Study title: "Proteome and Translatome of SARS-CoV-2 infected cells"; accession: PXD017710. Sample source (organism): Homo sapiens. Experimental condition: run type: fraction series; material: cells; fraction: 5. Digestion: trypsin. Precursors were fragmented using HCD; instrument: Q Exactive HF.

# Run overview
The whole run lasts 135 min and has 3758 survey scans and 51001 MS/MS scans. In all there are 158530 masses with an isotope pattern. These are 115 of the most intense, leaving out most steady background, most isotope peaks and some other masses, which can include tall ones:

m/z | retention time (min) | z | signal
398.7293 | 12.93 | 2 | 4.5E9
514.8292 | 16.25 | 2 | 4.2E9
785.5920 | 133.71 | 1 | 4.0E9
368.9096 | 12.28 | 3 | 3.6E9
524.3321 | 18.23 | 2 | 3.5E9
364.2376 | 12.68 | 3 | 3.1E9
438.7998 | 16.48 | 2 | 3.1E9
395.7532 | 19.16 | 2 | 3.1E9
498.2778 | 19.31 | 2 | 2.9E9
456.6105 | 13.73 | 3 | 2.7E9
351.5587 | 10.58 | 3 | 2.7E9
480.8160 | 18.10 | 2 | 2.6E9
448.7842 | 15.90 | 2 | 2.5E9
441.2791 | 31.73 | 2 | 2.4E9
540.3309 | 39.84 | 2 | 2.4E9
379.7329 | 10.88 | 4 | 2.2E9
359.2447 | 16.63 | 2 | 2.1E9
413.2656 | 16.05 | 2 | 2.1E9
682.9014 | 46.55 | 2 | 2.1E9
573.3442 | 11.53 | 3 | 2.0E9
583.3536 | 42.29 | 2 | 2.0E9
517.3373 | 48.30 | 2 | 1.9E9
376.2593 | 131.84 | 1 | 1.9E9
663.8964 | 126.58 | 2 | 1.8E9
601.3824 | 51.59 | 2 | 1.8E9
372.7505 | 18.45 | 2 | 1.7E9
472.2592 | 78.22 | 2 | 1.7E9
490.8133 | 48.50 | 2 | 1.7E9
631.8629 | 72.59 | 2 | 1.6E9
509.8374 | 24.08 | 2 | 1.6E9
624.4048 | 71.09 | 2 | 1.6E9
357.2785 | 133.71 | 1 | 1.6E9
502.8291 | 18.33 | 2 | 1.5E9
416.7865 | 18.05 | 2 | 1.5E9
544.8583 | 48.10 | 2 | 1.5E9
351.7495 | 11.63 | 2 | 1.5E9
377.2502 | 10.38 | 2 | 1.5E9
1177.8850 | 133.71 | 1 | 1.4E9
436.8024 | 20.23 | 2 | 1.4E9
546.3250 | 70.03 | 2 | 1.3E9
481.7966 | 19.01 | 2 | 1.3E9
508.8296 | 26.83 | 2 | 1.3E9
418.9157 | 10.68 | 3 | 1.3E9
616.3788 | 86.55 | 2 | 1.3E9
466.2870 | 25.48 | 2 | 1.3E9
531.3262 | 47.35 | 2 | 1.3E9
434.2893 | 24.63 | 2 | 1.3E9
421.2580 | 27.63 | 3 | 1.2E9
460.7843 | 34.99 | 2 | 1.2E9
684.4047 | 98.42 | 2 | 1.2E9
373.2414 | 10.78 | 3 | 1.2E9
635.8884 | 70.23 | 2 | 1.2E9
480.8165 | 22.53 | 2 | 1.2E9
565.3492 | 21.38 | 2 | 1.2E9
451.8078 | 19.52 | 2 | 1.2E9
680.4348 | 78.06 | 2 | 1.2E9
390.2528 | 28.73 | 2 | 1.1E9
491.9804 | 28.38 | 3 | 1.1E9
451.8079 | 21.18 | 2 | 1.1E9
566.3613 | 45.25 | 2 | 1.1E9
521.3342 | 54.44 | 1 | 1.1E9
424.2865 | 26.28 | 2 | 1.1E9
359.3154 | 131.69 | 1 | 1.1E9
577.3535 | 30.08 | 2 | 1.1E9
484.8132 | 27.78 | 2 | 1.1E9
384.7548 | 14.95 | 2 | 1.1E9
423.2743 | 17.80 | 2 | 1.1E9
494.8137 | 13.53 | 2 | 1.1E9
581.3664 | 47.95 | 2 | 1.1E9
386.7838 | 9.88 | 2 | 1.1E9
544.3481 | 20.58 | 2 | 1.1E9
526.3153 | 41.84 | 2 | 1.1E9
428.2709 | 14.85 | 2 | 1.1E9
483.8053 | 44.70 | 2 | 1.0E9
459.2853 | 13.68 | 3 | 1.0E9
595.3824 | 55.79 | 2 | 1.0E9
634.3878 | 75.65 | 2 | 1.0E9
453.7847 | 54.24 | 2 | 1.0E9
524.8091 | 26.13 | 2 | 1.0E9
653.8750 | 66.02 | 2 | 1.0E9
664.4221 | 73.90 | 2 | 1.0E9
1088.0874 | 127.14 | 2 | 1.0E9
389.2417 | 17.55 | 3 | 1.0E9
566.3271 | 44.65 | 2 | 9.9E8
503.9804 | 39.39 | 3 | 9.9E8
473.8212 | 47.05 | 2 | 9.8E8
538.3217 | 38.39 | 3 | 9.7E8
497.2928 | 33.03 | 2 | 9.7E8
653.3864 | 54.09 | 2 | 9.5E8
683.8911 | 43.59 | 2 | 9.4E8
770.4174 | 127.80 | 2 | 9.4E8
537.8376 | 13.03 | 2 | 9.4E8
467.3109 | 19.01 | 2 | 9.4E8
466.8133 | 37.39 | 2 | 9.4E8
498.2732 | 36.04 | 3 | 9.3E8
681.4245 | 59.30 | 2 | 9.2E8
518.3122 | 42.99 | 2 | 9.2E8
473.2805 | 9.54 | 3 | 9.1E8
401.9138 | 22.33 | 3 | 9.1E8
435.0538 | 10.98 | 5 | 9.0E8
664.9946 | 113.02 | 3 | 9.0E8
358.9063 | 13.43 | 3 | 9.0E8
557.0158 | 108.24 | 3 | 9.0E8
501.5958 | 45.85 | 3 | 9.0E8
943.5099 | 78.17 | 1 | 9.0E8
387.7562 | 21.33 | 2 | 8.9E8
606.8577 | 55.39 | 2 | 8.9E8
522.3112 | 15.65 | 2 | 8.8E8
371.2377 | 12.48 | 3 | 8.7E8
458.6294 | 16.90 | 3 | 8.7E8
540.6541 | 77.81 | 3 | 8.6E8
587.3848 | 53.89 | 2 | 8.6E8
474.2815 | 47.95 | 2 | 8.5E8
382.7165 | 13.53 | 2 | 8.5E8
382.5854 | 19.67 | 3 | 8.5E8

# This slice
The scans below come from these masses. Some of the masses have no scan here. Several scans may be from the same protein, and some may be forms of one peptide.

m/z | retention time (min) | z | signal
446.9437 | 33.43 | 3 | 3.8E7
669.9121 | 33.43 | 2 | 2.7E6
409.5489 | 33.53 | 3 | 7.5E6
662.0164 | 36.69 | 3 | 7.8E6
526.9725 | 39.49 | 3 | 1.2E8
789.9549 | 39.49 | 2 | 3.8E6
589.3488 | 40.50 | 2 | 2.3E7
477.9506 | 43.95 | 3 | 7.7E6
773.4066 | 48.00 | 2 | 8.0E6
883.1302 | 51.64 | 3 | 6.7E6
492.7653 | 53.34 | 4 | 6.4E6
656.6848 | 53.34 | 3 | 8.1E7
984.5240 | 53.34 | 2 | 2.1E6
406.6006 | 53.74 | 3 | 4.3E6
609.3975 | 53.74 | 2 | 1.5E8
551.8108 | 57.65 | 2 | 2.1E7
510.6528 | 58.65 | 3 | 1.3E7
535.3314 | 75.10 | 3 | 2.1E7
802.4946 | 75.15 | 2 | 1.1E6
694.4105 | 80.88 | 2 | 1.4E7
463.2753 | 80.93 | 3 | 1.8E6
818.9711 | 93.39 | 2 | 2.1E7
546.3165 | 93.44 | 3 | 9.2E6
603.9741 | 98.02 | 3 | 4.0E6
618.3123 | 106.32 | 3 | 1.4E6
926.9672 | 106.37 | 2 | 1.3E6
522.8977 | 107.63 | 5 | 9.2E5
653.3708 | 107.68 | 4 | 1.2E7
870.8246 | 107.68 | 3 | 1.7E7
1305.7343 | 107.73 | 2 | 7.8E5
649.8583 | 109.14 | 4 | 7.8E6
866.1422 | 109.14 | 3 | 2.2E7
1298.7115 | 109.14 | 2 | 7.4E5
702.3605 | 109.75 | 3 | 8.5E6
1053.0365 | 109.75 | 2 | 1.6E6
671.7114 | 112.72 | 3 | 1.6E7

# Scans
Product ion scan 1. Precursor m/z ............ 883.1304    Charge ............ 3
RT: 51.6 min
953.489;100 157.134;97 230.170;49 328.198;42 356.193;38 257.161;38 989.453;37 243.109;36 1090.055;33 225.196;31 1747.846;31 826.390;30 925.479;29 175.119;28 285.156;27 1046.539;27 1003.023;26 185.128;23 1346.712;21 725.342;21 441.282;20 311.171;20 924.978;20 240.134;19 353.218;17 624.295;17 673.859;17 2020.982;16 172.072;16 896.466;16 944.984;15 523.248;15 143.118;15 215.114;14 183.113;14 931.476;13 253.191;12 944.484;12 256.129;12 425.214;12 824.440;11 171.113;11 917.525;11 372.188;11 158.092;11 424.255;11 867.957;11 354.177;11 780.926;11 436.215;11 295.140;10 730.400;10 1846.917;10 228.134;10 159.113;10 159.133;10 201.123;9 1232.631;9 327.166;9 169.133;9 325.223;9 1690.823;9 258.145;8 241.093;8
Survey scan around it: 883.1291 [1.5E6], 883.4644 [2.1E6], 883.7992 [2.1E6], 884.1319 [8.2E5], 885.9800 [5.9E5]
Rank 1: AIGGGLSSVGGGSSTIK[+229.1629]YTTTSSSSR (0.99)
Protein: Keratin, type II cytoskeletal 6A (KRT6A, P02538) (or a close relative), a common contaminant
Matched peaks: 143.118 int(IG-CO); 157.134 a2; 158.092 y1-NH3; 171.113 int(IG); 172.072 int(GGG); 175.119 y1; 183.113 int(LS-H2O); 185.128 b2; 201.123 int(LS); 228.134 int(IGG); 230.170 cleaved tag; 240.134 int(GLS-H2O); 258.145 int(GLS); 285.156 int(IGGG); 328.198 a5; 356.193 b5; 436.215 y4; 523.248 y5; 624.295 y6; 673.859 y10²⁺; 725.342 y7; 730.400 y11²⁺; 780.926 y12²⁺; 824.440 y13²⁺; 826.390 y8; 867.957 y14²⁺; 896.466 y15²⁺; 924.978 y16²⁺; 925.479 y16²⁺ M+1; 944.484 y17-H2O²⁺; 944.984 y17-NH3²⁺; 953.489 y17²⁺; 989.453 y9; 1003.023 y18²⁺; 1046.539 y19²⁺; 1090.055 y20²⁺; 1346.712 y10

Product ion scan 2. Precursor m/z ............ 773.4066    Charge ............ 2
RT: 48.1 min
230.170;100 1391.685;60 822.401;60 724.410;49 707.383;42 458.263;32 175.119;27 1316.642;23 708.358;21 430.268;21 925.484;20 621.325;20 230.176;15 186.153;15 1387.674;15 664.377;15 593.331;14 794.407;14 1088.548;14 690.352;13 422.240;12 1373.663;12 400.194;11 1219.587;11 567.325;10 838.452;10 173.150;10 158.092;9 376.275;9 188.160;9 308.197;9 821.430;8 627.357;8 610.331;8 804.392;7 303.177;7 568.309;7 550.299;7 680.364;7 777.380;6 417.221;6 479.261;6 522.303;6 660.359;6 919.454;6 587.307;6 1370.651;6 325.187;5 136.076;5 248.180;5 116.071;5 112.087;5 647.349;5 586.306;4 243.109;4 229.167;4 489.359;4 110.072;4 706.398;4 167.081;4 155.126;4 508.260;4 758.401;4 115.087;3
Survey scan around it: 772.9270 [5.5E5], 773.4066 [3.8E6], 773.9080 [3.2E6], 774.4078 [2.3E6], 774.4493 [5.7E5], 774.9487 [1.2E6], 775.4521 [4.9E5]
Rank 1: [+229.1629]-PMYSNPPLNGAR (0.99)
Protein: Aspartate aminotransferase, mitochondrial (GOT2, P00505)
Matched peaks: 112.087 imm(R-NH3); 136.076 imm(Y); 158.092 y1-NH3; 175.119 y1; 230.170 cleaved tag; 243.109 int(NGA); 303.177 y3; 308.197 int(PPL); 325.187 int(PLN); 400.194 y4-NH3; 417.221 y4; 422.240 int(NPPL); 430.268 a2; 458.263 b2; 479.261 int(PPLNG); 550.299 int(PPLNGA); 593.331 a3; 610.331 y6-NH3; 621.325 b3; 627.357 y6; 680.364 a4; 690.352 b4-H2O; 707.383 y7-NH3; 708.358 b4; 724.410 y7; 794.407 a5; 804.392 b5-H2O; 821.430 y8-NH3; 822.401 b5; 838.452 y8; 919.454 b6; 925.484 y9; 1088.548 y10; 1219.587 y11

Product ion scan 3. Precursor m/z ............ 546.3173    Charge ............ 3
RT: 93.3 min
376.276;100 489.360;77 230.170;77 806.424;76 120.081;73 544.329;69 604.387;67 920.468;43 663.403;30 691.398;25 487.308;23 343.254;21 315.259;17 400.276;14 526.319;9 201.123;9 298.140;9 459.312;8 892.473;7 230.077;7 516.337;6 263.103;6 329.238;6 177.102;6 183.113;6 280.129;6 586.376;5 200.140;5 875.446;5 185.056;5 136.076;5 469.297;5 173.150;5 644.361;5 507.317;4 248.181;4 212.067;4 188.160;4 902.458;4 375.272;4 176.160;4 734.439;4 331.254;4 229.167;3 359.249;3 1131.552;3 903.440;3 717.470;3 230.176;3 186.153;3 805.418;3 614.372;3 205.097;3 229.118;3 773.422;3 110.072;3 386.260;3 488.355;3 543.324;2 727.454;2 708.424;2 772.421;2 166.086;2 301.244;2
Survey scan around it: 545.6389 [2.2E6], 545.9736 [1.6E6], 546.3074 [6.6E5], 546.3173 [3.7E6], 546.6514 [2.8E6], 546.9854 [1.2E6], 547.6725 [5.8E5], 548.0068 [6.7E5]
Rank 1: [+229.1629]-IGSGFDNIDIK[+229.1629] (0.99)
Protein: C-terminal-binding protein 1 (CTBP1, Q13363)
Matched peaks: 120.081 imm(F); 177.102 int(GF-CO); 201.123 int(ID-CO); 205.097 int(GF); 229.118 int(ID); 230.077 int(DN); 230.170 cleaved tag; 263.103 int(FD); 315.259 a1; 343.254 b1; 359.249 y1-NH3; 376.276 y1; 400.276 b2; 459.312 a3; 469.297 b3-H2O; 487.308 b3; 489.360 y2; 516.337 a4; 526.319 b4-H2O; 544.329 b4; 586.376 y3-H2O; 604.387 y3; 663.403 a5; 691.398 b5; 717.470 y4; 806.424 b6; 892.473 a7; 902.458 b7-H2O; 903.440 b7-NH3; 920.468 b7; 1131.552 b9-NH3

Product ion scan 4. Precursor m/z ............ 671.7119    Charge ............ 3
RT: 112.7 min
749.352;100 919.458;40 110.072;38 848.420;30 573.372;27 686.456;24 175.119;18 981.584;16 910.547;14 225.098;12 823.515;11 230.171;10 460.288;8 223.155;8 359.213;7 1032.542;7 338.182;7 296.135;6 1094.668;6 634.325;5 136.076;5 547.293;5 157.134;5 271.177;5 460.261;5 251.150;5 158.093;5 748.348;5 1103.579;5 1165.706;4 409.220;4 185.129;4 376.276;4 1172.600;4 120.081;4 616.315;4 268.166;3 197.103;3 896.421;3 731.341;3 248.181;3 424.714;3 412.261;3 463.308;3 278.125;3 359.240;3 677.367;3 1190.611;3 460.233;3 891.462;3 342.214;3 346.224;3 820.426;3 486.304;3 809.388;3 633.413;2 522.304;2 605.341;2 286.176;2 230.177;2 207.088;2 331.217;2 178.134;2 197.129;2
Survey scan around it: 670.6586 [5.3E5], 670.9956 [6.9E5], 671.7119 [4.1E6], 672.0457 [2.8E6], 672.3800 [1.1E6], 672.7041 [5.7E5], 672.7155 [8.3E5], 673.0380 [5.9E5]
Rank 1: [+229.1629]-ETSSDVALASHILTALR (0.99)
Protein: DNA fragmentation factor subunit alpha (DFFA, O00273)
Matched peaks: 110.072 imm(H); 157.134 int(AL-CO); 158.093 y1-NH3; 175.119 y1; 185.129 int(AL); 197.103 int(SH-CO); 207.088 int(SH-H2O); 223.155 int(HI-CO); 225.098 int(SH); 230.171 cleaved tag; 251.150 int(HI); 268.166 int(LTA-H2O); 271.177 y2-NH3; 278.125 int(ASH-H2O); 286.176 int(LTA); 296.135 int(ASH); 331.217 a1; 338.182 int(SHI); 342.214 y3-NH3; 359.213 b1; 359.240 y3; 409.220 int(LASH); 412.261 y7²⁺; 460.261 b2; 460.288 y4; 547.293 b3; 573.372 y5; 616.315 b4-H2O; 634.325 b4; 686.456 y6; 731.341 b5-H2O; 749.352 b5; 820.426 a6; 823.515 y7; 848.420 b6; 891.462 a7; 910.547 y8; 919.458 b7; 981.584 y9; 1032.542 b8; 1094.668 y10; 1103.579 b9; 1165.706 y11; 1172.600 b10-H2O; 1190.611 b10

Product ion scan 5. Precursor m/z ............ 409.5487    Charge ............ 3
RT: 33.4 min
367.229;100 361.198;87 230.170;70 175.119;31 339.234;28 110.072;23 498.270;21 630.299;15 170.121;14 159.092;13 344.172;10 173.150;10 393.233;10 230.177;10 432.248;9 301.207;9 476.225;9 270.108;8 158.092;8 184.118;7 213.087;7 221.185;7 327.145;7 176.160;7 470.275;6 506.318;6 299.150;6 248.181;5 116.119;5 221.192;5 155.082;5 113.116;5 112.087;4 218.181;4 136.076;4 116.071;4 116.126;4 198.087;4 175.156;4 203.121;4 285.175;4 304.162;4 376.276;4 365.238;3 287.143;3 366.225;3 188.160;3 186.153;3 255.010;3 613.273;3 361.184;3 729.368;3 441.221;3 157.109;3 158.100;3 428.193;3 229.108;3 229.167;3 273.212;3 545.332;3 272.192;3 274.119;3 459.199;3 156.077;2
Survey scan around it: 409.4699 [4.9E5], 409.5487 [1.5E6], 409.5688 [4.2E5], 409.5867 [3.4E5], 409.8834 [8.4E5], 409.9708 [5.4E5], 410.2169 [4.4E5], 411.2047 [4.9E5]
Rank 1: [+229.1629]-HMVGPDWR (0.99)
Protein: 5'-nucleotidase domain-containing protein 2 (NT5DC2, Q9H857)
Matched peaks: 110.072 imm(H); 112.087 imm(R-NH3); 155.082 int(GP); 157.109 y1-H2O; 158.092 y1-NH3; 159.092 imm(W); 175.119 y1; 184.118 b1²⁺; 213.087 int(PD); 230.170 cleaved tag; 270.108 int(GPD); 287.143 y4²⁺; 339.234 a1; 344.172 y2-NH3; 361.198 y2; 367.229 b1; 459.199 y3-NH3; 470.275 a2; 476.225 y3; 498.270 b2; 613.273 y5-NH3; 630.299 y5; 729.368 y6

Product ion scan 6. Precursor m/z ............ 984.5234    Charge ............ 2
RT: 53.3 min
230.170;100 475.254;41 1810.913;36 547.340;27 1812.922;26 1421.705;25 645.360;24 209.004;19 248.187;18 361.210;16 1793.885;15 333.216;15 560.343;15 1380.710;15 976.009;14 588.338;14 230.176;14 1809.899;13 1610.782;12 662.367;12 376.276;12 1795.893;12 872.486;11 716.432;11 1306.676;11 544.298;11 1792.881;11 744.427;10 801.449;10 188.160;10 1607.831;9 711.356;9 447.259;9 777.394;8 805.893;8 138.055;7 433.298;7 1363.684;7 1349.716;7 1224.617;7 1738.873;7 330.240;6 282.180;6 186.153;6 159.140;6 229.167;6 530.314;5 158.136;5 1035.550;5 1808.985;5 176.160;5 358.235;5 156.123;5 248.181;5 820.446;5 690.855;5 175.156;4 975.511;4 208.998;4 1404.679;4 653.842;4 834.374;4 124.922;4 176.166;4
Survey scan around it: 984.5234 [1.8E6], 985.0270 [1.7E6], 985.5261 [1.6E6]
Rank 1: [+229.1629]-MNLGVGAYRDDNGK[+229.1629] (0.99)
Protein: Aspartate aminotransferase, mitochondrial (GOT2, P00505)
Matched peaks: 230.170 cleaved tag; 333.216 a1; 361.210 b1; 376.276 y1; 433.298 y2; 447.259 a2; 475.254 b2; 530.314 y3-NH3; 547.340 y3; 560.343 a3; 588.338 b3; 645.360 b4; 653.842 b10²⁺; 662.367 y4; 690.855 y11²⁺; 711.356 b11²⁺; 716.432 a5; 744.427 b5; 777.394 y5; 801.449 b6; 872.486 b7; 975.511 prec-H2O²⁺; 976.009 prec-NH3²⁺; 1035.550 b8; 1224.617 y9; 1306.676 b10; 1363.684 y11-NH3; 1380.710 y11; 1404.679 b11-NH3; 1421.705 b11; 1607.831 y13

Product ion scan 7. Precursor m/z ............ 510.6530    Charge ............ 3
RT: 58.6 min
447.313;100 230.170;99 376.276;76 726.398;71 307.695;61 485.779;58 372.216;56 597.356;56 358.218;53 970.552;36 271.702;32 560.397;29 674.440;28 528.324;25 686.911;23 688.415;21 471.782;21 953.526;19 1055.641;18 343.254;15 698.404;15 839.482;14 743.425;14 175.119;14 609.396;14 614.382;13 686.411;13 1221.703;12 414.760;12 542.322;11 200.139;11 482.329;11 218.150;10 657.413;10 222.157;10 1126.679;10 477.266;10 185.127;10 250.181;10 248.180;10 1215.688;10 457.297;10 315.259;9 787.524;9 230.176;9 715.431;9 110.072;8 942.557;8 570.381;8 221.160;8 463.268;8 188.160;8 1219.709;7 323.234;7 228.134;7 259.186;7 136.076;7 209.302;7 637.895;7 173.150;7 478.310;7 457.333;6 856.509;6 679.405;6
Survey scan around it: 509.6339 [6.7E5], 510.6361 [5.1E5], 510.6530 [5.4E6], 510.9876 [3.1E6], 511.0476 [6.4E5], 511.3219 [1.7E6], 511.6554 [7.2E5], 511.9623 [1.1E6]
Rank 1: [+229.1629]-LRDEINLAK[+229.1629] (0.99)
Protein: Stromal interaction molecule 1 (STIM1, Q13586)
Matched peaks: 185.127 int(LA); 200.139 int(IN-CO); 228.134 int(IN); 230.170 cleaved tag; 250.181 b2²⁺; 307.695 b3²⁺; 315.259 a1; 343.254 b1; 372.216 b4²⁺; 376.276 y1; 447.313 y2; 477.266 b6-NH3²⁺; 482.329 b2-NH3; 485.779 b6²⁺; 542.322 b7²⁺; 560.397 y3; 597.356 b3-NH3; 614.382 b3; 657.413 y4-NH3; 674.440 y4; 715.431 a4; 726.398 b4-NH3; 743.425 b4; 787.524 y5; 839.482 b5-NH3; 856.509 b5; 942.557 a6; 953.526 b6-NH3; 970.552 b6

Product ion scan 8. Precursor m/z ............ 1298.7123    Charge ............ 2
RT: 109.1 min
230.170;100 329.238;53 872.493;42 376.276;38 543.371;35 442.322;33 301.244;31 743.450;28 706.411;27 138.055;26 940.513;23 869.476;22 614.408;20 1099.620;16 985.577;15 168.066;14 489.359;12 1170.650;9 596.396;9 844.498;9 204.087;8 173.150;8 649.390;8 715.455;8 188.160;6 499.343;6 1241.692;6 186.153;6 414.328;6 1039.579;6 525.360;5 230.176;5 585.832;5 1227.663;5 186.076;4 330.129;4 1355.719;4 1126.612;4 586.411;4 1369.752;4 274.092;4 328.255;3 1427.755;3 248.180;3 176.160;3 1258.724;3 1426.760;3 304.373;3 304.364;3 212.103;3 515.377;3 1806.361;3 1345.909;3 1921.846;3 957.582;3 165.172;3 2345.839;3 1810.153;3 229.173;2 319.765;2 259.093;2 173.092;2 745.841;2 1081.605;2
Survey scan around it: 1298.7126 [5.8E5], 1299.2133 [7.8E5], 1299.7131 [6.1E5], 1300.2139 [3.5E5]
Rank 1: [+229.1629]-VLTAEELNAAQTSVAYGC[+57.0215]IK[+229.1629] (0.99)
Protein: Arginine--tRNA ligase, cytoplasmic (RARS1, P54136)
Matched peaks: 173.092 int(TA); 230.170 cleaved tag; 259.093 int(EE); 301.244 a1; 329.238 b1; 330.129 int(AEE); 376.276 y1; 414.328 a2; 442.322 b2; 489.359 y2; 515.377 a3; 525.360 b3-H2O; 543.371 b3; 586.411 a4; 596.396 b4-H2O; 614.408 b4; 649.390 y3; 706.411 y4; 715.455 a5; 743.450 b5; 844.498 a6; 869.476 y5; 872.493 b6; 940.513 y6; 957.582 a7; 985.577 b7; 1039.579 y7; 1081.605 b8-H2O; 1099.620 b8; 1126.612 y8; 1170.650 b9; 1227.663 y9; 1241.692 b10; 1355.719 y10; 1369.752 b11; 1426.760 y11; 1427.755 y11 M+1

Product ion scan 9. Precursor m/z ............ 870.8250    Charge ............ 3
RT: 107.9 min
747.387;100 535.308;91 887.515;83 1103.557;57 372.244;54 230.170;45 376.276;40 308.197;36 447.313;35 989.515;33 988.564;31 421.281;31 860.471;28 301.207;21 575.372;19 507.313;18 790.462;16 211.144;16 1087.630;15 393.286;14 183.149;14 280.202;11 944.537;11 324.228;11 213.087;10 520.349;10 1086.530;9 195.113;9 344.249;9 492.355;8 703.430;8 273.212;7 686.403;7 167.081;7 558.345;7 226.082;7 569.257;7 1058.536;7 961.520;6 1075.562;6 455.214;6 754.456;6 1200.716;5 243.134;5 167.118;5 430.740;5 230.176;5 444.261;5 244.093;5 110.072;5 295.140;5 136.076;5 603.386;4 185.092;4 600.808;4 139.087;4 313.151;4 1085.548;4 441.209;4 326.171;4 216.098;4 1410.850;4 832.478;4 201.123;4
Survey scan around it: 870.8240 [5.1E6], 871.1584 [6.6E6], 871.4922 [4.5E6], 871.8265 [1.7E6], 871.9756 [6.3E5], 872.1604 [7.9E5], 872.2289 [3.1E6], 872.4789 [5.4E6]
Rank 1: [+229.1629]-AAYPDLENPPLLVTPSQQAK[+229.1629] (0.99)
Protein: Arginine--tRNA ligase, cytoplasmic (RARS1, P54136)
Matched peaks: 136.076 imm(Y); 167.081 int(PS-H2O); 167.118 int(PP-CO); 183.149 int(PL-CO); 185.092 int(PS); 195.113 int(PP); 201.123 int(VT); 211.144 int(PL); 213.087 int(PD); 216.098 int(SQ); 226.082 int(EN-H2O); 230.170 cleaved tag; 243.134 int(LE); 244.093 int(EN); 273.212 a1; 295.140 int(PSQ-H2O); 301.207 b1; 308.197 int(PPL); 313.151 int(PSQ); 324.228 int(PLL); 326.171 int(PDL); 344.249 a2; 372.244 b2; 376.276 y1; 421.281 int(PPLL); 441.209 int(PSQQ); 444.261 y6²⁺; 447.313 y2; 455.214 int(PDLE); 507.313 a3; 520.349 int(PPLLV); 535.308 b3; 558.345 y3-NH3; 569.257 int(PDLEN); 575.372 y3; 686.403 y4-NH3; 703.430 y4; 747.387 b5; 754.456 y12²⁺; 790.462 y5; 832.478 a6; 860.471 b6; 887.515 y6; 961.520 a7; 988.564 y7; 989.515 b7; 1075.562 a8; 1085.548 b8-H2O; 1086.530 b8-NH3; 1087.630 y8; 1103.557 b8; 1200.716 y9; 1410.850 y11

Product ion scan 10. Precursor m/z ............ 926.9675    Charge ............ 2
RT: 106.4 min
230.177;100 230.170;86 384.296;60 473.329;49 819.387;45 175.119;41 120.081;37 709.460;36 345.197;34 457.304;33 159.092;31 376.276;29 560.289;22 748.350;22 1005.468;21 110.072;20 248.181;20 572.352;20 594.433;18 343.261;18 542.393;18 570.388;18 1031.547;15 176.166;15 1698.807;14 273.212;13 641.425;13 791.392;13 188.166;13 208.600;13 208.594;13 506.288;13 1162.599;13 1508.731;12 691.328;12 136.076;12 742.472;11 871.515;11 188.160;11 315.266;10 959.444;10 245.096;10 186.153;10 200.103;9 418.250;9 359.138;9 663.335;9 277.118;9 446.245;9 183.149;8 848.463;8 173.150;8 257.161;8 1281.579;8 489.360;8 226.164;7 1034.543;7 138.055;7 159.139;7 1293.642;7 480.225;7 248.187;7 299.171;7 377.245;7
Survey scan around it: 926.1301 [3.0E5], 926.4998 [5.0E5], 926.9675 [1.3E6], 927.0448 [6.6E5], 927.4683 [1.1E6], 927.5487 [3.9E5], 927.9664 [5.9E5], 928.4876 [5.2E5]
Rank 1: [+229.1629]-DTNMGAWFEAQVVR (0.99)
Protein: E3 ubiquitin-protein ligase UHRF1 (UHRF1, Q96T88)
Matched peaks: 120.081 imm(F); 159.092 imm(W); 175.119 y1; 230.170 cleaved tag; 257.161 y2-NH3; 299.171 int(AQV); 345.197 b1; 418.250 a2; 446.245 b2; 560.289 b3; 572.352 y5; 663.335 a4; 691.328 b4; 748.350 b5; 791.392 a6; 819.387 b6; 848.463 y7; 1005.468 b7; 1034.543 y8; 1162.599 y10; 1281.579 b9; 1293.642 y11; 1508.731 y13

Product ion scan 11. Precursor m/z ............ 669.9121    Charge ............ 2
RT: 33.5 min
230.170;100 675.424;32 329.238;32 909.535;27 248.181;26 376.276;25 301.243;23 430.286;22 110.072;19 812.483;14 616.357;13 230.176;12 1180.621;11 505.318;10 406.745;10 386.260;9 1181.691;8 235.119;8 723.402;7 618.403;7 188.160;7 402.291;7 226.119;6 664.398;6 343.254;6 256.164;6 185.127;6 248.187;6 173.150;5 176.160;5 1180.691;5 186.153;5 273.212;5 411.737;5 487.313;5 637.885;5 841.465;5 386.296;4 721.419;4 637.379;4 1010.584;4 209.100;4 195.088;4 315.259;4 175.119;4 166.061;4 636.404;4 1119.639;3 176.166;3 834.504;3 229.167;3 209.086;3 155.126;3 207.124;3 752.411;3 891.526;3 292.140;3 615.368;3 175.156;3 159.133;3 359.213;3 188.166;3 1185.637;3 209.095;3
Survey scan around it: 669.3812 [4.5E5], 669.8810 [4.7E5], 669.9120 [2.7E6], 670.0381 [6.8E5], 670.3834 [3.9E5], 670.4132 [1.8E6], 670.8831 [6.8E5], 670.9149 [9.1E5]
Rank 1: [+229.1629]-VTPHGLEK[+229.1629] (0.99)
Protein: Partitioning defective 6 homolog beta (PARD6B, Q9BYG5) (or a close relative)
Matched peaks: 110.072 imm(H); 195.088 int(HG); 207.124 int(PH-CO); 230.170 cleaved tag; 235.119 int(PH); 292.140 int(PHG); 301.243 a1; 329.238 b1; 376.276 y1; 402.291 a2; 406.745 y5²⁺; 430.286 b2; 505.318 y2; 618.403 y3; 636.404 a4; 664.398 b4; 675.424 y4; 721.419 b5; 812.483 y5; 834.504 b6; 891.526 y6-H2O; 909.535 y6; 1010.584 y7

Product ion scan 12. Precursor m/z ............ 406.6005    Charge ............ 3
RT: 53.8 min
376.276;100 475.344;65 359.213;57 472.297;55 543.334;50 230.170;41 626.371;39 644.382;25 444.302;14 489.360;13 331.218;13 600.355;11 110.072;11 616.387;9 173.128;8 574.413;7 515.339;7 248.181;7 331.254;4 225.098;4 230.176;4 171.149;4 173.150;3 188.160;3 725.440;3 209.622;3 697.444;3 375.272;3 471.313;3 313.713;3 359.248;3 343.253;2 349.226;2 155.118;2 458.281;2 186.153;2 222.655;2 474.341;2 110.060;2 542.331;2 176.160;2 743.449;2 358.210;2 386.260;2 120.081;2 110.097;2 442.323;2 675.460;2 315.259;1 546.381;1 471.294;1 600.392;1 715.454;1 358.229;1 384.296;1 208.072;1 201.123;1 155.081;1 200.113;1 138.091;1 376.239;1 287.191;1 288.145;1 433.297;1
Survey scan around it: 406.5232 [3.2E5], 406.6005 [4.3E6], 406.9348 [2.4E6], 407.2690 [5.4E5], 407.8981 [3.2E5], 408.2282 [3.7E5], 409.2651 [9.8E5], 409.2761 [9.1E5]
Rank 1: [+229.1629]-EIATVVK[+229.1629] (0.99)
Protein: Aspartate aminotransferase, mitochondrial (GOT2, P00505)
Matched peaks: 173.128 int(TV-CO); 201.123 int(TV); 230.170 cleaved tag; 331.218 a1; 359.213 b1; 359.248 y1-NH3; 376.276 y1; 444.302 a2; 472.297 b2; 475.344 y2; 515.339 a3; 543.334 b3; 574.413 y3; 616.387 a4; 626.371 b4-H2O; 644.382 b4; 675.460 y4; 715.454 a5; 725.440 b5-H2O; 743.449 b5

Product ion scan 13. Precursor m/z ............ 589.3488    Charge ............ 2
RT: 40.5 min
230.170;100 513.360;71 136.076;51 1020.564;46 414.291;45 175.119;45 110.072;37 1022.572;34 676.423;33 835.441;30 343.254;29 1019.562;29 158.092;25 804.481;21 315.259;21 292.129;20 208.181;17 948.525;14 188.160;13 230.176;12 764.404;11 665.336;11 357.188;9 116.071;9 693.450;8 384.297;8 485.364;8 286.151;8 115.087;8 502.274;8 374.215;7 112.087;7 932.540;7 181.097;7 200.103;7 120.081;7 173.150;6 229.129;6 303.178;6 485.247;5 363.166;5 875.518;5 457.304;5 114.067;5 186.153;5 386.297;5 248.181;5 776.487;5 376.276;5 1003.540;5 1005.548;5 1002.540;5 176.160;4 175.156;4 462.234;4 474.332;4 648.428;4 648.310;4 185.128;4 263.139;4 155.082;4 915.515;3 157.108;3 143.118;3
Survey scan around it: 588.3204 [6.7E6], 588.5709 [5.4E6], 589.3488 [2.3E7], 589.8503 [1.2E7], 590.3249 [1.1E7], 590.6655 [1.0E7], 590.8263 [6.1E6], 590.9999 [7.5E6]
Rank 1: [+229.1629]-LAVYQAGAR (0.99)
Protein: Apolipoprotein E (APOE, P02649)
Matched peaks: 112.087 imm(R-NH3); 136.076 imm(Y); 157.108 y1-H2O; 158.092 y1-NH3; 175.119 y1; 200.103 int(QA); 229.129 y2-NH3; 230.170 cleaved tag; 263.139 int(VY); 286.151 y3-NH3; 292.129 int(YQ); 303.178 y3; 315.259 a1; 343.254 b1; 357.188 y4-NH3; 363.166 int(YQA); 374.215 y4; 386.297 a2; 414.291 b2; 462.234 int(AVYQ); 485.247 y5-NH3; 485.364 a3; 502.274 y5; 513.360 b3; 648.310 y6-NH3; 648.428 a4; 665.336 y6; 676.423 b4; 764.404 y7; 776.487 a5; 804.481 b5; 835.441 y8; 875.518 b6; 915.515 b7-NH3; 932.540 b7

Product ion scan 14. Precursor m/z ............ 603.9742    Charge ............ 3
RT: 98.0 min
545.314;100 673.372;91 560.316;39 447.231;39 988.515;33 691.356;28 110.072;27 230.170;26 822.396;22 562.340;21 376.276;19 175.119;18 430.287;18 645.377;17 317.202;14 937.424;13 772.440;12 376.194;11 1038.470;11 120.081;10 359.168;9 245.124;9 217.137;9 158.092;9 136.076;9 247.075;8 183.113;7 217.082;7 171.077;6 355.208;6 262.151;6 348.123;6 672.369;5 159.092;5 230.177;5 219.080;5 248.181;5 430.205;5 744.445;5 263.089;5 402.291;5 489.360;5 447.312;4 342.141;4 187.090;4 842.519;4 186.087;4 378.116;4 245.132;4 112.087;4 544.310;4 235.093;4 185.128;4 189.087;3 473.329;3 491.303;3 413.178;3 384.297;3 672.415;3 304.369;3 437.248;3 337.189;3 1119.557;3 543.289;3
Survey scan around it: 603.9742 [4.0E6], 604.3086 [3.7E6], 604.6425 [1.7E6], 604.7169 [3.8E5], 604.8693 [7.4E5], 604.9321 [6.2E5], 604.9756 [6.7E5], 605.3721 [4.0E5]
Rank 1: [+229.1629]-SLDQVTDMMIANSR (0.99)
Protein: Partitioning defective 6 homolog beta (PARD6B, Q9BYG5)
Matched peaks: 112.087 imm(R-NH3); 158.092 y1-NH3; 175.119 y1; 185.128 int(IA); 186.087 int(AN); 189.087 int(TD-CO); 217.082 int(TD); 217.137 int(MI-CO); 219.080 int(DM-CO); 230.170 cleaved tag; 235.093 int(MM-CO); 245.124 y2-NH3; 245.132 int(MI); 247.075 int(DM); 262.151 y2; 263.089 int(MM); 317.202 b1; 348.123 int(TDM); 359.168 y3-NH3; 376.194 y3; 378.116 int(DMM); 402.291 a2; 430.205 y4-NH3; 430.287 b2; 447.231 y4; 543.289 y5-NH3; 545.314 b3; 560.316 y5; 645.377 a4; 673.372 b4; 691.356 y6; 744.445 a5; 772.440 b5; 822.396 y7; 937.424 y8; 988.515 b7; 1038.470 y9; 1119.557 b8

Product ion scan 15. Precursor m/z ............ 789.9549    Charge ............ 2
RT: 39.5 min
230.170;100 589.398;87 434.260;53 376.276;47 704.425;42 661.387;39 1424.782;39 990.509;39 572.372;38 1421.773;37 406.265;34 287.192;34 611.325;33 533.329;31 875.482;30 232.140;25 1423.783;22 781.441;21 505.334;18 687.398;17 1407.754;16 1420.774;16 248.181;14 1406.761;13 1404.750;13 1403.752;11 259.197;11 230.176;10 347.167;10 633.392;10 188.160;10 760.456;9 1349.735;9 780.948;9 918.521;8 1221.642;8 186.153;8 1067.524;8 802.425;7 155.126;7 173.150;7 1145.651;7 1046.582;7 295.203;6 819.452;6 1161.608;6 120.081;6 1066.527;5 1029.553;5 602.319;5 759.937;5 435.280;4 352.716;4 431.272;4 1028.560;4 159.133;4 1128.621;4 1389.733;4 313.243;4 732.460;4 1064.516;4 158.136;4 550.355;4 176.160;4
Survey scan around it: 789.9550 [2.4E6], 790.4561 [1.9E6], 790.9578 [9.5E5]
Rank 1: [+229.1629]-GFVQVDDGRK[+229.1629] (0.99)
Protein: Arginine--tRNA ligase, cytoplasmic (RARS1, P54136)
Matched peaks: 120.081 imm(F); 230.170 cleaved tag; 259.197 a1; 287.192 b1; 376.276 y1; 406.265 a2; 434.260 b2; 505.334 a3; 533.329 b3; 572.372 y3-NH3; 589.398 y3; 602.319 b9²⁺; 633.392 a4; 661.387 b4; 687.398 y4-NH3; 704.425 y4; 732.460 a5; 760.456 b5; 780.948 prec-H2O²⁺; 781.441 prec-NH3²⁺; 802.425 y5-NH3; 819.452 y5; 875.482 b6; 918.521 y6; 990.509 b7; 1028.560 y7-H2O; 1029.553 y7-NH3; 1046.582 y7; 1128.621 y8-NH3; 1145.651 y8

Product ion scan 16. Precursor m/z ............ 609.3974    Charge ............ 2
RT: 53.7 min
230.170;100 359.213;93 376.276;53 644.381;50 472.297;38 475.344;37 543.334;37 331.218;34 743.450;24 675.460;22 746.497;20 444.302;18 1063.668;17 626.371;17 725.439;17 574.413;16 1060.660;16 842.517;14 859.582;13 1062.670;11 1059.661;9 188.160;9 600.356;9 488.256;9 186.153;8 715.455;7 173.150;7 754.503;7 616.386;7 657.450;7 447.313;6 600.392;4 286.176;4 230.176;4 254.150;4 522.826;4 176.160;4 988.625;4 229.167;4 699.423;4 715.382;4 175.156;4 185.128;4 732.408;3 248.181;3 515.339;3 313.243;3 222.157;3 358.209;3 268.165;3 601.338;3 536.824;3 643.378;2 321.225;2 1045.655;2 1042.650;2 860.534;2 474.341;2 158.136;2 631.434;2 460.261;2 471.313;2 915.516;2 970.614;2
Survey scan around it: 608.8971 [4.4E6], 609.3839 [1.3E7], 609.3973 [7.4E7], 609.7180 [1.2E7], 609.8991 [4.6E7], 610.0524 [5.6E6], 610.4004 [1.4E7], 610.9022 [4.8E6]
The same neutral mass as scan 12, at another charge and at about the same time. Recurring here: scan 12's b2, b3, b4, b5, y1, y2, y3 and y4.
Rank 1: [+229.1629]-EIATVVK[+229.1629] (0.99)
Protein: Aspartate aminotransferase, mitochondrial (GOT2, P00505)
Matched peaks: 185.128 int(IA); 230.170 cleaved tag; 268.165 int(IAT-H2O); 286.176 int(IAT); 331.218 a1; 359.213 b1; 376.276 y1; 444.302 a2; 472.297 b2; 475.344 y2; 515.339 a3; 543.334 b3; 574.413 y3; 600.392 prec-H2O²⁺; 616.386 a4; 626.371 b4-H2O; 644.381 b4; 657.450 y4-H2O; 675.460 y4; 715.455 a5; 725.439 b5-H2O; 743.450 b5; 746.497 y5; 842.517 b6; 859.582 y6

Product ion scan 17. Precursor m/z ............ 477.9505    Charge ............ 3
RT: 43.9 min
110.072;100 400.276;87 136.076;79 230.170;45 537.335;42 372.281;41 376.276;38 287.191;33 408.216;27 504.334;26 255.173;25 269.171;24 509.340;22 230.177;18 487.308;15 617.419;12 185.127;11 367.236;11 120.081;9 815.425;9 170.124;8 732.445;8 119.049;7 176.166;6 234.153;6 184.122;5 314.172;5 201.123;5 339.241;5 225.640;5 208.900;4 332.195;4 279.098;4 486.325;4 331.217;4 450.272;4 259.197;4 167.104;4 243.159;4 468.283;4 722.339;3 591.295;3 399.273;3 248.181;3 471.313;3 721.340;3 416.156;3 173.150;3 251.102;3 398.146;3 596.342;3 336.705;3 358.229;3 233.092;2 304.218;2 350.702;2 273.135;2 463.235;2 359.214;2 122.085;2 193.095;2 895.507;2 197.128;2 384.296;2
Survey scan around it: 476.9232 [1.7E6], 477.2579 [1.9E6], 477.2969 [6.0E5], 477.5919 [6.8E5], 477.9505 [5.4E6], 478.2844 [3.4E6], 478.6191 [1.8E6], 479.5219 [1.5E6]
Rank 1: [+229.1629]-GLHYDIQK[+229.1629] (0.99)
Protein: 5'-nucleotidase domain-containing protein 2 (NT5DC2, Q9H857)
Matched peaks: 110.072 imm(H); 136.076 imm(Y); 230.170 cleaved tag; 251.102 int(YD-CO); 259.197 a1; 269.171 b3²⁺; 279.098 int(YD); 287.191 b1; 350.702 b4²⁺; 372.281 a2; 376.276 y1; 400.276 b2; 408.216 b5²⁺; 416.156 int(HYD); 486.325 y2-H2O; 487.308 y2-NH3; 504.334 y2; 509.340 a3; 537.335 b3; 617.419 y3; 732.445 y4; 815.425 b5; 895.507 y5

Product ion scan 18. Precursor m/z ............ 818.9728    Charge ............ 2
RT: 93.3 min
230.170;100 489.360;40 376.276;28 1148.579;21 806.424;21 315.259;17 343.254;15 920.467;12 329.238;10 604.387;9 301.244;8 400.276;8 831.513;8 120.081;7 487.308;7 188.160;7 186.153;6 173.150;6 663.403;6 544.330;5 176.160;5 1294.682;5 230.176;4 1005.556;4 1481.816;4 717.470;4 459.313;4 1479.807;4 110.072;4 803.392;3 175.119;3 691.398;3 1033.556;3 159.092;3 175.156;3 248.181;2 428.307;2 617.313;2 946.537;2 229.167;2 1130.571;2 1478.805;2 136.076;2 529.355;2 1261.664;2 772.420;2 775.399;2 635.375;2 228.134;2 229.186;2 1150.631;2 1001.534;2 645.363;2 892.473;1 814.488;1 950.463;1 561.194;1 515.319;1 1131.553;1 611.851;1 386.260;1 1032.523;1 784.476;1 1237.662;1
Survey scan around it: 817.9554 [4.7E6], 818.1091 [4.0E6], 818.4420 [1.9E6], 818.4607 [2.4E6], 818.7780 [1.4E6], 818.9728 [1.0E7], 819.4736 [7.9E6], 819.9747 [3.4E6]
The same neutral mass as scan 3, in a different charge state and at about the same time. Shared peaks include that scan's b4, b5, b6, b7, y1, y2, y3 and y4.
Rank 1: [+229.1629]-IGSGFDNIDIK[+229.1629] (0.99)
Protein: C-terminal-binding protein 1 (CTBP1, Q13363)
Matched peaks: 120.081 imm(F); 228.134 int(NI); 230.170 cleaved tag; 315.259 a1; 343.254 b1; 376.276 y1; 400.276 b2; 459.313 a3; 487.308 b3; 489.360 y2; 544.330 b4; 604.387 y3; 663.403 a5; 691.398 b5; 717.470 y4; 806.424 b6; 814.488 y5-NH3; 831.513 y5; 892.473 a7; 920.467 b7; 946.537 y6; 1005.556 a8; 1033.556 b8; 1130.571 b9-H2O; 1131.553 b9-NH3; 1148.579 b9; 1150.631 y8; 1237.662 y9; 1261.664 b10; 1294.682 y10

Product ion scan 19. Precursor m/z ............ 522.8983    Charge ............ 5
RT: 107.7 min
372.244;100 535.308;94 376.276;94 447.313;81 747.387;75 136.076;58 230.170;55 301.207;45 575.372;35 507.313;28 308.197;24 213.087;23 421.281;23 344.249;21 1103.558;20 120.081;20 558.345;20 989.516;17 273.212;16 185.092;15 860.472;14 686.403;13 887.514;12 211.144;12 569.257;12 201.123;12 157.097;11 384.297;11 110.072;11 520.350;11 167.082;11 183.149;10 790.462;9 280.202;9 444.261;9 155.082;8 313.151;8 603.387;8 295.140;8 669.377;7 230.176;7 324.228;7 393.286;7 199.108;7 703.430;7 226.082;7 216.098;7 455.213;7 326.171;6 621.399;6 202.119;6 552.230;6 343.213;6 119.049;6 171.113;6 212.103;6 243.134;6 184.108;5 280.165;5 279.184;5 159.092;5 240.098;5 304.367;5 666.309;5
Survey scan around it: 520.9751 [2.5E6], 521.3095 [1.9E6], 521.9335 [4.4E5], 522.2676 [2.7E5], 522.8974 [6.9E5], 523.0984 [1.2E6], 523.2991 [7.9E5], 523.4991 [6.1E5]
The same neutral mass as scan 9, at another charge and at about the same time. Recurring here: scan 9's b8, y1, y2, y3, y4, y5, y6 and y6²⁺.
Rank 1: [+229.1629]-AAYPDLENPPLLVTPSQQAK[+229.1629] (0.99)
Protein: Arginine--tRNA ligase, cytoplasmic (RARS1, P54136)
Matched peaks: 136.076 imm(Y); 157.097 int(PS-CO); 167.082 int(PS-H2O); 171.113 int(TP-CO); 183.149 int(PL-CO); 184.108 int(NP-CO); 185.092 int(PS); 199.108 int(TP); 201.123 int(VT); 211.144 int(PL); 212.103 int(NP); 213.087 int(PD); 216.098 int(SQ); 230.170 cleaved tag; 243.134 int(LE); 273.212 a1; 295.140 int(PSQ-H2O); 301.207 b1; 308.197 int(PPL); 313.151 int(PSQ); 324.228 int(PLL); 326.171 int(PDL); 344.249 a2; 372.244 b2; 376.276 y1; 421.281 int(PPLL); 444.261 y6²⁺; 447.313 y2; 455.213 int(PDLE); 507.313 a3; 520.350 int(PPLLV); 535.308 b3; 558.345 y3-NH3; 569.257 int(PDLEN); 575.372 y3; 621.399 int(PPLLVT); 666.309 int(PDLENP); 686.403 y4-NH3; 703.430 y4; 747.387 b5; 790.462 y5; 860.472 b6; 887.514 y6; 989.516 b7; 1103.558 b8

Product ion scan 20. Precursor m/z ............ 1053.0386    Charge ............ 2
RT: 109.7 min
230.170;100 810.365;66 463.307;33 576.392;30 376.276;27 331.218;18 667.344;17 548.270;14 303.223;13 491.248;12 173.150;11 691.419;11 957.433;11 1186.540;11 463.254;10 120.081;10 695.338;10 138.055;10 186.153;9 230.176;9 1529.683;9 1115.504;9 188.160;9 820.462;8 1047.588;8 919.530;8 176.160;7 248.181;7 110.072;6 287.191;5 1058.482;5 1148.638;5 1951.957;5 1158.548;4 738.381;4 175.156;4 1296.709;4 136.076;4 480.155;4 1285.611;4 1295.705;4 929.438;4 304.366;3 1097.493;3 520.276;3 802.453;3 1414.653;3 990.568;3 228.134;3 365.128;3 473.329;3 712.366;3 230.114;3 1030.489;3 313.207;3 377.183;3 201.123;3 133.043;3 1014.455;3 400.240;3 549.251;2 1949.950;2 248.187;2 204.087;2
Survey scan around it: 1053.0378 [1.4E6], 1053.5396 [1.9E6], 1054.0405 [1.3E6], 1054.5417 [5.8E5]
Rank 1: [+229.1629]-TC[+57.0215]GFDFTGAVEDISK[+229.1629] (0.99)
Protein: Aspartate aminotransferase, mitochondrial (GOT2, P00505)
Matched peaks: 120.081 imm(F); 133.043 imm(C(cam)); 201.123 int(IS); 228.134 int(GAV); 230.114 int(TGA); 230.170 cleaved tag; 303.223 a1; 331.218 b1; 365.128 int(C[+57.0215]GF); 376.276 y1; 377.183 int(FTGA); 463.254 a2; 463.307 y2; 480.155 int(C[+57.0215]GFD); 491.248 b2; 520.276 a3; 548.270 b3; 576.392 y3; 667.344 a4; 691.419 y4; 695.338 b4; 802.453 y5-H2O; 810.365 b5; 820.462 y5; 919.530 y6; 929.438 a6; 957.433 b6; 990.568 y7; 1030.489 a7; 1047.588 y8; 1058.482 b7; 1097.493 b8-H2O; 1115.504 b8; 1148.638 y9; 1158.548 a9; 1186.540 b9; 1285.611 b10; 1295.705 y10; 1296.709 y10 M+1; 1414.653 b11; 1529.683 b12

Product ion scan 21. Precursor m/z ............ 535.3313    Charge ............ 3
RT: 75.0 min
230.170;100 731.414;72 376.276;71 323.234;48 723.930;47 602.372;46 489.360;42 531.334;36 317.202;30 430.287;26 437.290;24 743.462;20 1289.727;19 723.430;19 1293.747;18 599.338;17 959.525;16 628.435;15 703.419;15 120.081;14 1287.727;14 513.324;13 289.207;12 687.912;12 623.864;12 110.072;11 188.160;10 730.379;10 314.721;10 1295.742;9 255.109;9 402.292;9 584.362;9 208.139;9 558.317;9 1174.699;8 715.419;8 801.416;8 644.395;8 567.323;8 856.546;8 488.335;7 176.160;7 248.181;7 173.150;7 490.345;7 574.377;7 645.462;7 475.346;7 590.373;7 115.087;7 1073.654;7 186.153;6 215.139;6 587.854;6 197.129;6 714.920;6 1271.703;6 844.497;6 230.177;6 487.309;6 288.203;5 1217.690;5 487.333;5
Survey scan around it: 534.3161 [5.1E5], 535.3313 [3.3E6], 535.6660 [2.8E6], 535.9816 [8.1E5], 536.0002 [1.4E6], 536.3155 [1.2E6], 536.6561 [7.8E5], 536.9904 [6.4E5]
Rank 1: [+229.1629]-SLTAEIDRLK[+229.1629] (0.99)
Protein: Arginine--tRNA ligase, cytoplasmic (RARS1, P54136)
Matched peaks: 197.129 int(LT-H2O); 215.139 int(LT); 230.170 cleaved tag; 289.207 a1; 314.721 y3-NH3²⁺; 317.202 b1; 323.234 y3²⁺; 376.276 y1; 402.292 a2; 430.287 b2; 437.290 y5²⁺; 489.360 y2; 513.324 b3-H2O; 531.334 b3; 558.317 b8²⁺; 574.377 a4; 584.362 b4-H2O; 587.854 y8²⁺; 602.372 b4; 628.435 y3-NH3; 644.395 y9²⁺; 645.462 y3; 703.419 a5; 731.414 b5; 743.462 y4-NH3; 844.497 b6; 856.546 y5-NH3; 959.525 b7; 1073.654 y7; 1174.699 y8

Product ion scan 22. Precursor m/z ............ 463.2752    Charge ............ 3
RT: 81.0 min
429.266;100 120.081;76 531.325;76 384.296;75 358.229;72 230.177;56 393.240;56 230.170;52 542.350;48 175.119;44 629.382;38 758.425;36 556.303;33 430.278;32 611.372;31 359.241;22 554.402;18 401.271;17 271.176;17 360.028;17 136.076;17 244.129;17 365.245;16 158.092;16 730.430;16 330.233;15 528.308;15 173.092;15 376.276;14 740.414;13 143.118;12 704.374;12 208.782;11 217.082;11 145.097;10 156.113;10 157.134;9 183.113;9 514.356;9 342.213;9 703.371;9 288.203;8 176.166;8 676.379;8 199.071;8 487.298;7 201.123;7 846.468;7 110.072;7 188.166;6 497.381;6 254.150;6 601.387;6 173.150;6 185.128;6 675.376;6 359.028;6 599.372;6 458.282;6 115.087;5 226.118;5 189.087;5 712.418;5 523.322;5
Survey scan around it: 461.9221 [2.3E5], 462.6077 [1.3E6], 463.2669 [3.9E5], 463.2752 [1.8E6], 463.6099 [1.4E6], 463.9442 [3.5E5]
Rank 1: [+229.1629]-QALSEVTAALR (0.99)
Protein: Stromal interaction molecule 1 (STIM1, Q13586)
Matched peaks: 145.097 int(TA-CO); 157.134 int(AL-CO); 158.092 y1-NH3; 173.092 int(TA); 175.119 y1; 183.113 int(LS-H2O); 185.128 int(AL); 189.087 int(SE-CO); 199.071 int(SE-H2O); 201.123 int(LS); 217.082 int(SE); 226.118 int(TAA-H2O); 230.170 cleaved tag; 244.129 int(TAA); 271.176 y2-NH3; 288.203 y2; 330.233 a1; 342.213 y3-NH3; 358.229 b1; 359.241 y3; 401.271 a2; 429.266 b2; 430.278 y4; 514.356 a3; 531.325 y5; 542.350 b3; 601.387 a4; 611.372 b4-H2O; 629.382 b4; 730.430 a5; 740.414 b5-H2O; 758.425 b5; 846.468 y8

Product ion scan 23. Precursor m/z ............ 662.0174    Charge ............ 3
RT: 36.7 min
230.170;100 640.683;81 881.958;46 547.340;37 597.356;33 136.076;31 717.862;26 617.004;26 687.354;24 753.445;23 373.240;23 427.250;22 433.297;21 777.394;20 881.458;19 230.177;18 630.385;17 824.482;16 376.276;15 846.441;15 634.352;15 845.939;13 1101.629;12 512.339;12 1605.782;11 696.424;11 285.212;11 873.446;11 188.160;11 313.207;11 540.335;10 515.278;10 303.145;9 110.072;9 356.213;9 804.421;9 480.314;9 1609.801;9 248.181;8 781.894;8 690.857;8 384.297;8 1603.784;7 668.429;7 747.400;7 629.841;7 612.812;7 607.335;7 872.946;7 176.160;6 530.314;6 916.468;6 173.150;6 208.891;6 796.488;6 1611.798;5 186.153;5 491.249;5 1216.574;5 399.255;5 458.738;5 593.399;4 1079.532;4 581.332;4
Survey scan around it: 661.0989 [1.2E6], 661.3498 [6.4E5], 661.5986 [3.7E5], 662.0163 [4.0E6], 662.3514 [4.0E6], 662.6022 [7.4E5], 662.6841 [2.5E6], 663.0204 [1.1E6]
Against scan 6, this peptide measures about 16.00 Da heavier. The peaks in common include scan 6's y1, y2, y3, y5 and y11²⁺. Shifted by that mass: that scan's b2 to 491.249.
Rank 1: [+229.1629]-M[+15.9949]NLGVGAYRDDNGK[+229.1629] (0.99)
Protein: Aspartate aminotransferase, mitochondrial (GOT2, P00505)
Matched peaks: 136.076 imm(Y); 230.170 cleaved tag; 376.276 y1; 427.250 b2-CH4SO; 433.297 y2; 458.738 y6-NH3²⁺; 491.249 b2; 530.314 y3-NH3; 540.335 b3-CH4SO; 547.340 y3; 597.356 b4-CH4SO; 612.812 y9²⁺; 640.683 prec-CH4SO³⁺; 690.857 y11²⁺; 696.424 b5-CH4SO; 747.400 y12²⁺; 753.445 b6-CH4SO; 777.394 y5; 804.421 y13²⁺; 824.482 b7-CH4SO; 916.468 y6-NH3; 1079.532 y7-NH3

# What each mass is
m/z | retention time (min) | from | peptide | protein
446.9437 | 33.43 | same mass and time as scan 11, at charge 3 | [+229.1629]-VTPHGLEK[+229.1629] | PARD6B (or a close relative)
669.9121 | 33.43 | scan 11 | [+229.1629]-VTPHGLEK[+229.1629] | PARD6B (or a close relative)
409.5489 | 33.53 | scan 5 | [+229.1629]-HMVGPDWR | NT5DC2
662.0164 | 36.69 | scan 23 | [+229.1629]-M[+15.9949]NLGVGAYRDDNGK[+229.1629] | GOT2
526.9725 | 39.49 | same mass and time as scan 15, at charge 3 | [+229.1629]-GFVQVDDGRK[+229.1629] | RARS1
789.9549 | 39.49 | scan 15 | [+229.1629]-GFVQVDDGRK[+229.1629] | RARS1
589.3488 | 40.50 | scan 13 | [+229.1629]-LAVYQAGAR | APOE
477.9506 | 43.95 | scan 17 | [+229.1629]-GLHYDIQK[+229.1629] | NT5DC2
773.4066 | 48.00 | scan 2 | [+229.1629]-PMYSNPPLNGAR | GOT2
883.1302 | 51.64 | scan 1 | AIGGGLSSVGGGSSTIK[+229.1629]YTTTSSSSR | KRT6A (or a close relative), a contaminant
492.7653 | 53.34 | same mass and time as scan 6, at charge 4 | [+229.1629]-MNLGVGAYRDDNGK[+229.1629] | GOT2
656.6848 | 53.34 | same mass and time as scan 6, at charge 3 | [+229.1629]-MNLGVGAYRDDNGK[+229.1629] | GOT2
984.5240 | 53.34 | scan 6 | [+229.1629]-MNLGVGAYRDDNGK[+229.1629] | GOT2
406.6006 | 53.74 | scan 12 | [+229.1629]-EIATVVK[+229.1629] | GOT2
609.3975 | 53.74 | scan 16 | [+229.1629]-EIATVVK[+229.1629] | GOT2
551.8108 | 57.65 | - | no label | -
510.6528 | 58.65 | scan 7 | [+229.1629]-LRDEINLAK[+229.1629] | STIM1
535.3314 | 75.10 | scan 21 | [+229.1629]-SLTAEIDRLK[+229.1629] | RARS1
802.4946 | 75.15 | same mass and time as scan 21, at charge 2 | [+229.1629]-SLTAEIDRLK[+229.1629] | RARS1
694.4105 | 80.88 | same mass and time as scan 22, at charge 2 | [+229.1629]-QALSEVTAALR | STIM1
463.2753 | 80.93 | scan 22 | [+229.1629]-QALSEVTAALR | STIM1
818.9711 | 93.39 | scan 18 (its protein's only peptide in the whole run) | [+229.1629]-IGSGFDNIDIK[+229.1629] | CTBP1 (rests on one peptide)
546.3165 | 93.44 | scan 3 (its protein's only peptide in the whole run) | [+229.1629]-IGSGFDNIDIK[+229.1629] | CTBP1 (rests on one peptide)
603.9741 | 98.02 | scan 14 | [+229.1629]-SLDQVTDMMIANSR | PARD6B
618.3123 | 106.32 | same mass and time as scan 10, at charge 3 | [+229.1629]-DTNMGAWFEAQVVR | UHRF1
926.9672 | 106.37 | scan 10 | [+229.1629]-DTNMGAWFEAQVVR | UHRF1
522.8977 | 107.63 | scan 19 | [+229.1629]-AAYPDLENPPLLVTPSQQAK[+229.1629] | RARS1
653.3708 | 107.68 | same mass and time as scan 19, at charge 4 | [+229.1629]-AAYPDLENPPLLVTPSQQAK[+229.1629] | RARS1
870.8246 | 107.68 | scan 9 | [+229.1629]-AAYPDLENPPLLVTPSQQAK[+229.1629] | RARS1
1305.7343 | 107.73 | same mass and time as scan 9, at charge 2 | [+229.1629]-AAYPDLENPPLLVTPSQQAK[+229.1629] | RARS1
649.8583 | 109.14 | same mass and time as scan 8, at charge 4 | [+229.1629]-VLTAEELNAAQTSVAYGC[+57.0215]IK[+229.1629] | RARS1
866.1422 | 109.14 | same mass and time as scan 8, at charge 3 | [+229.1629]-VLTAEELNAAQTSVAYGC[+57.0215]IK[+229.1629] | RARS1
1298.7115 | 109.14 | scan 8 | [+229.1629]-VLTAEELNAAQTSVAYGC[+57.0215]IK[+229.1629] | RARS1
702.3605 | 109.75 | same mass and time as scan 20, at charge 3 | [+229.1629]-TC[+57.0215]GFDFTGAVEDISK[+229.1629] | GOT2
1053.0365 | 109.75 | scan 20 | [+229.1629]-TC[+57.0215]GFDFTGAVEDISK[+229.1629] | GOT2
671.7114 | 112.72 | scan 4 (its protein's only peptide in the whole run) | [+229.1629]-ETSSDVALASHILTALR | DFFA (rests on one peptide)

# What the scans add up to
- Scans 2, 6, 12, 16, 20 and 23: 4 peptides of Aspartate aminotransferase, mitochondrial (GOT2, P00505). These scans cover residues 60-73, 186-200, 228-234 and 314-325 of its 430 residues.
- Scans 5 and 17: 2 peptides of 5'-nucleotidase domain-containing protein 2 (NT5DC2, Q9H857). These scans cover residues 120-127 and 281-288 of its 520 residues.
- Scans 7 and 22: 2 peptides of Stromal interaction molecule 1 (STIM1, Q13586). These scans cover residues 286-294 and 414-424 of its 685 residues.
- Scans 8, 9, 15, 19 and 21: 4 peptides of Arginine--tRNA ligase, cytoplasmic (RARS1, P54136). These scans cover residues 21-30, 90-109, 353-362 and 485-504 of its 660 residues.
- Scans 11 and 14: 2 peptides of Partitioning defective 6 homolog beta (PARD6B, Q9BYG5). These scans cover residues 181-188 and 227-240 of its 372 residues. 1 of the peptides could also come from a close relative.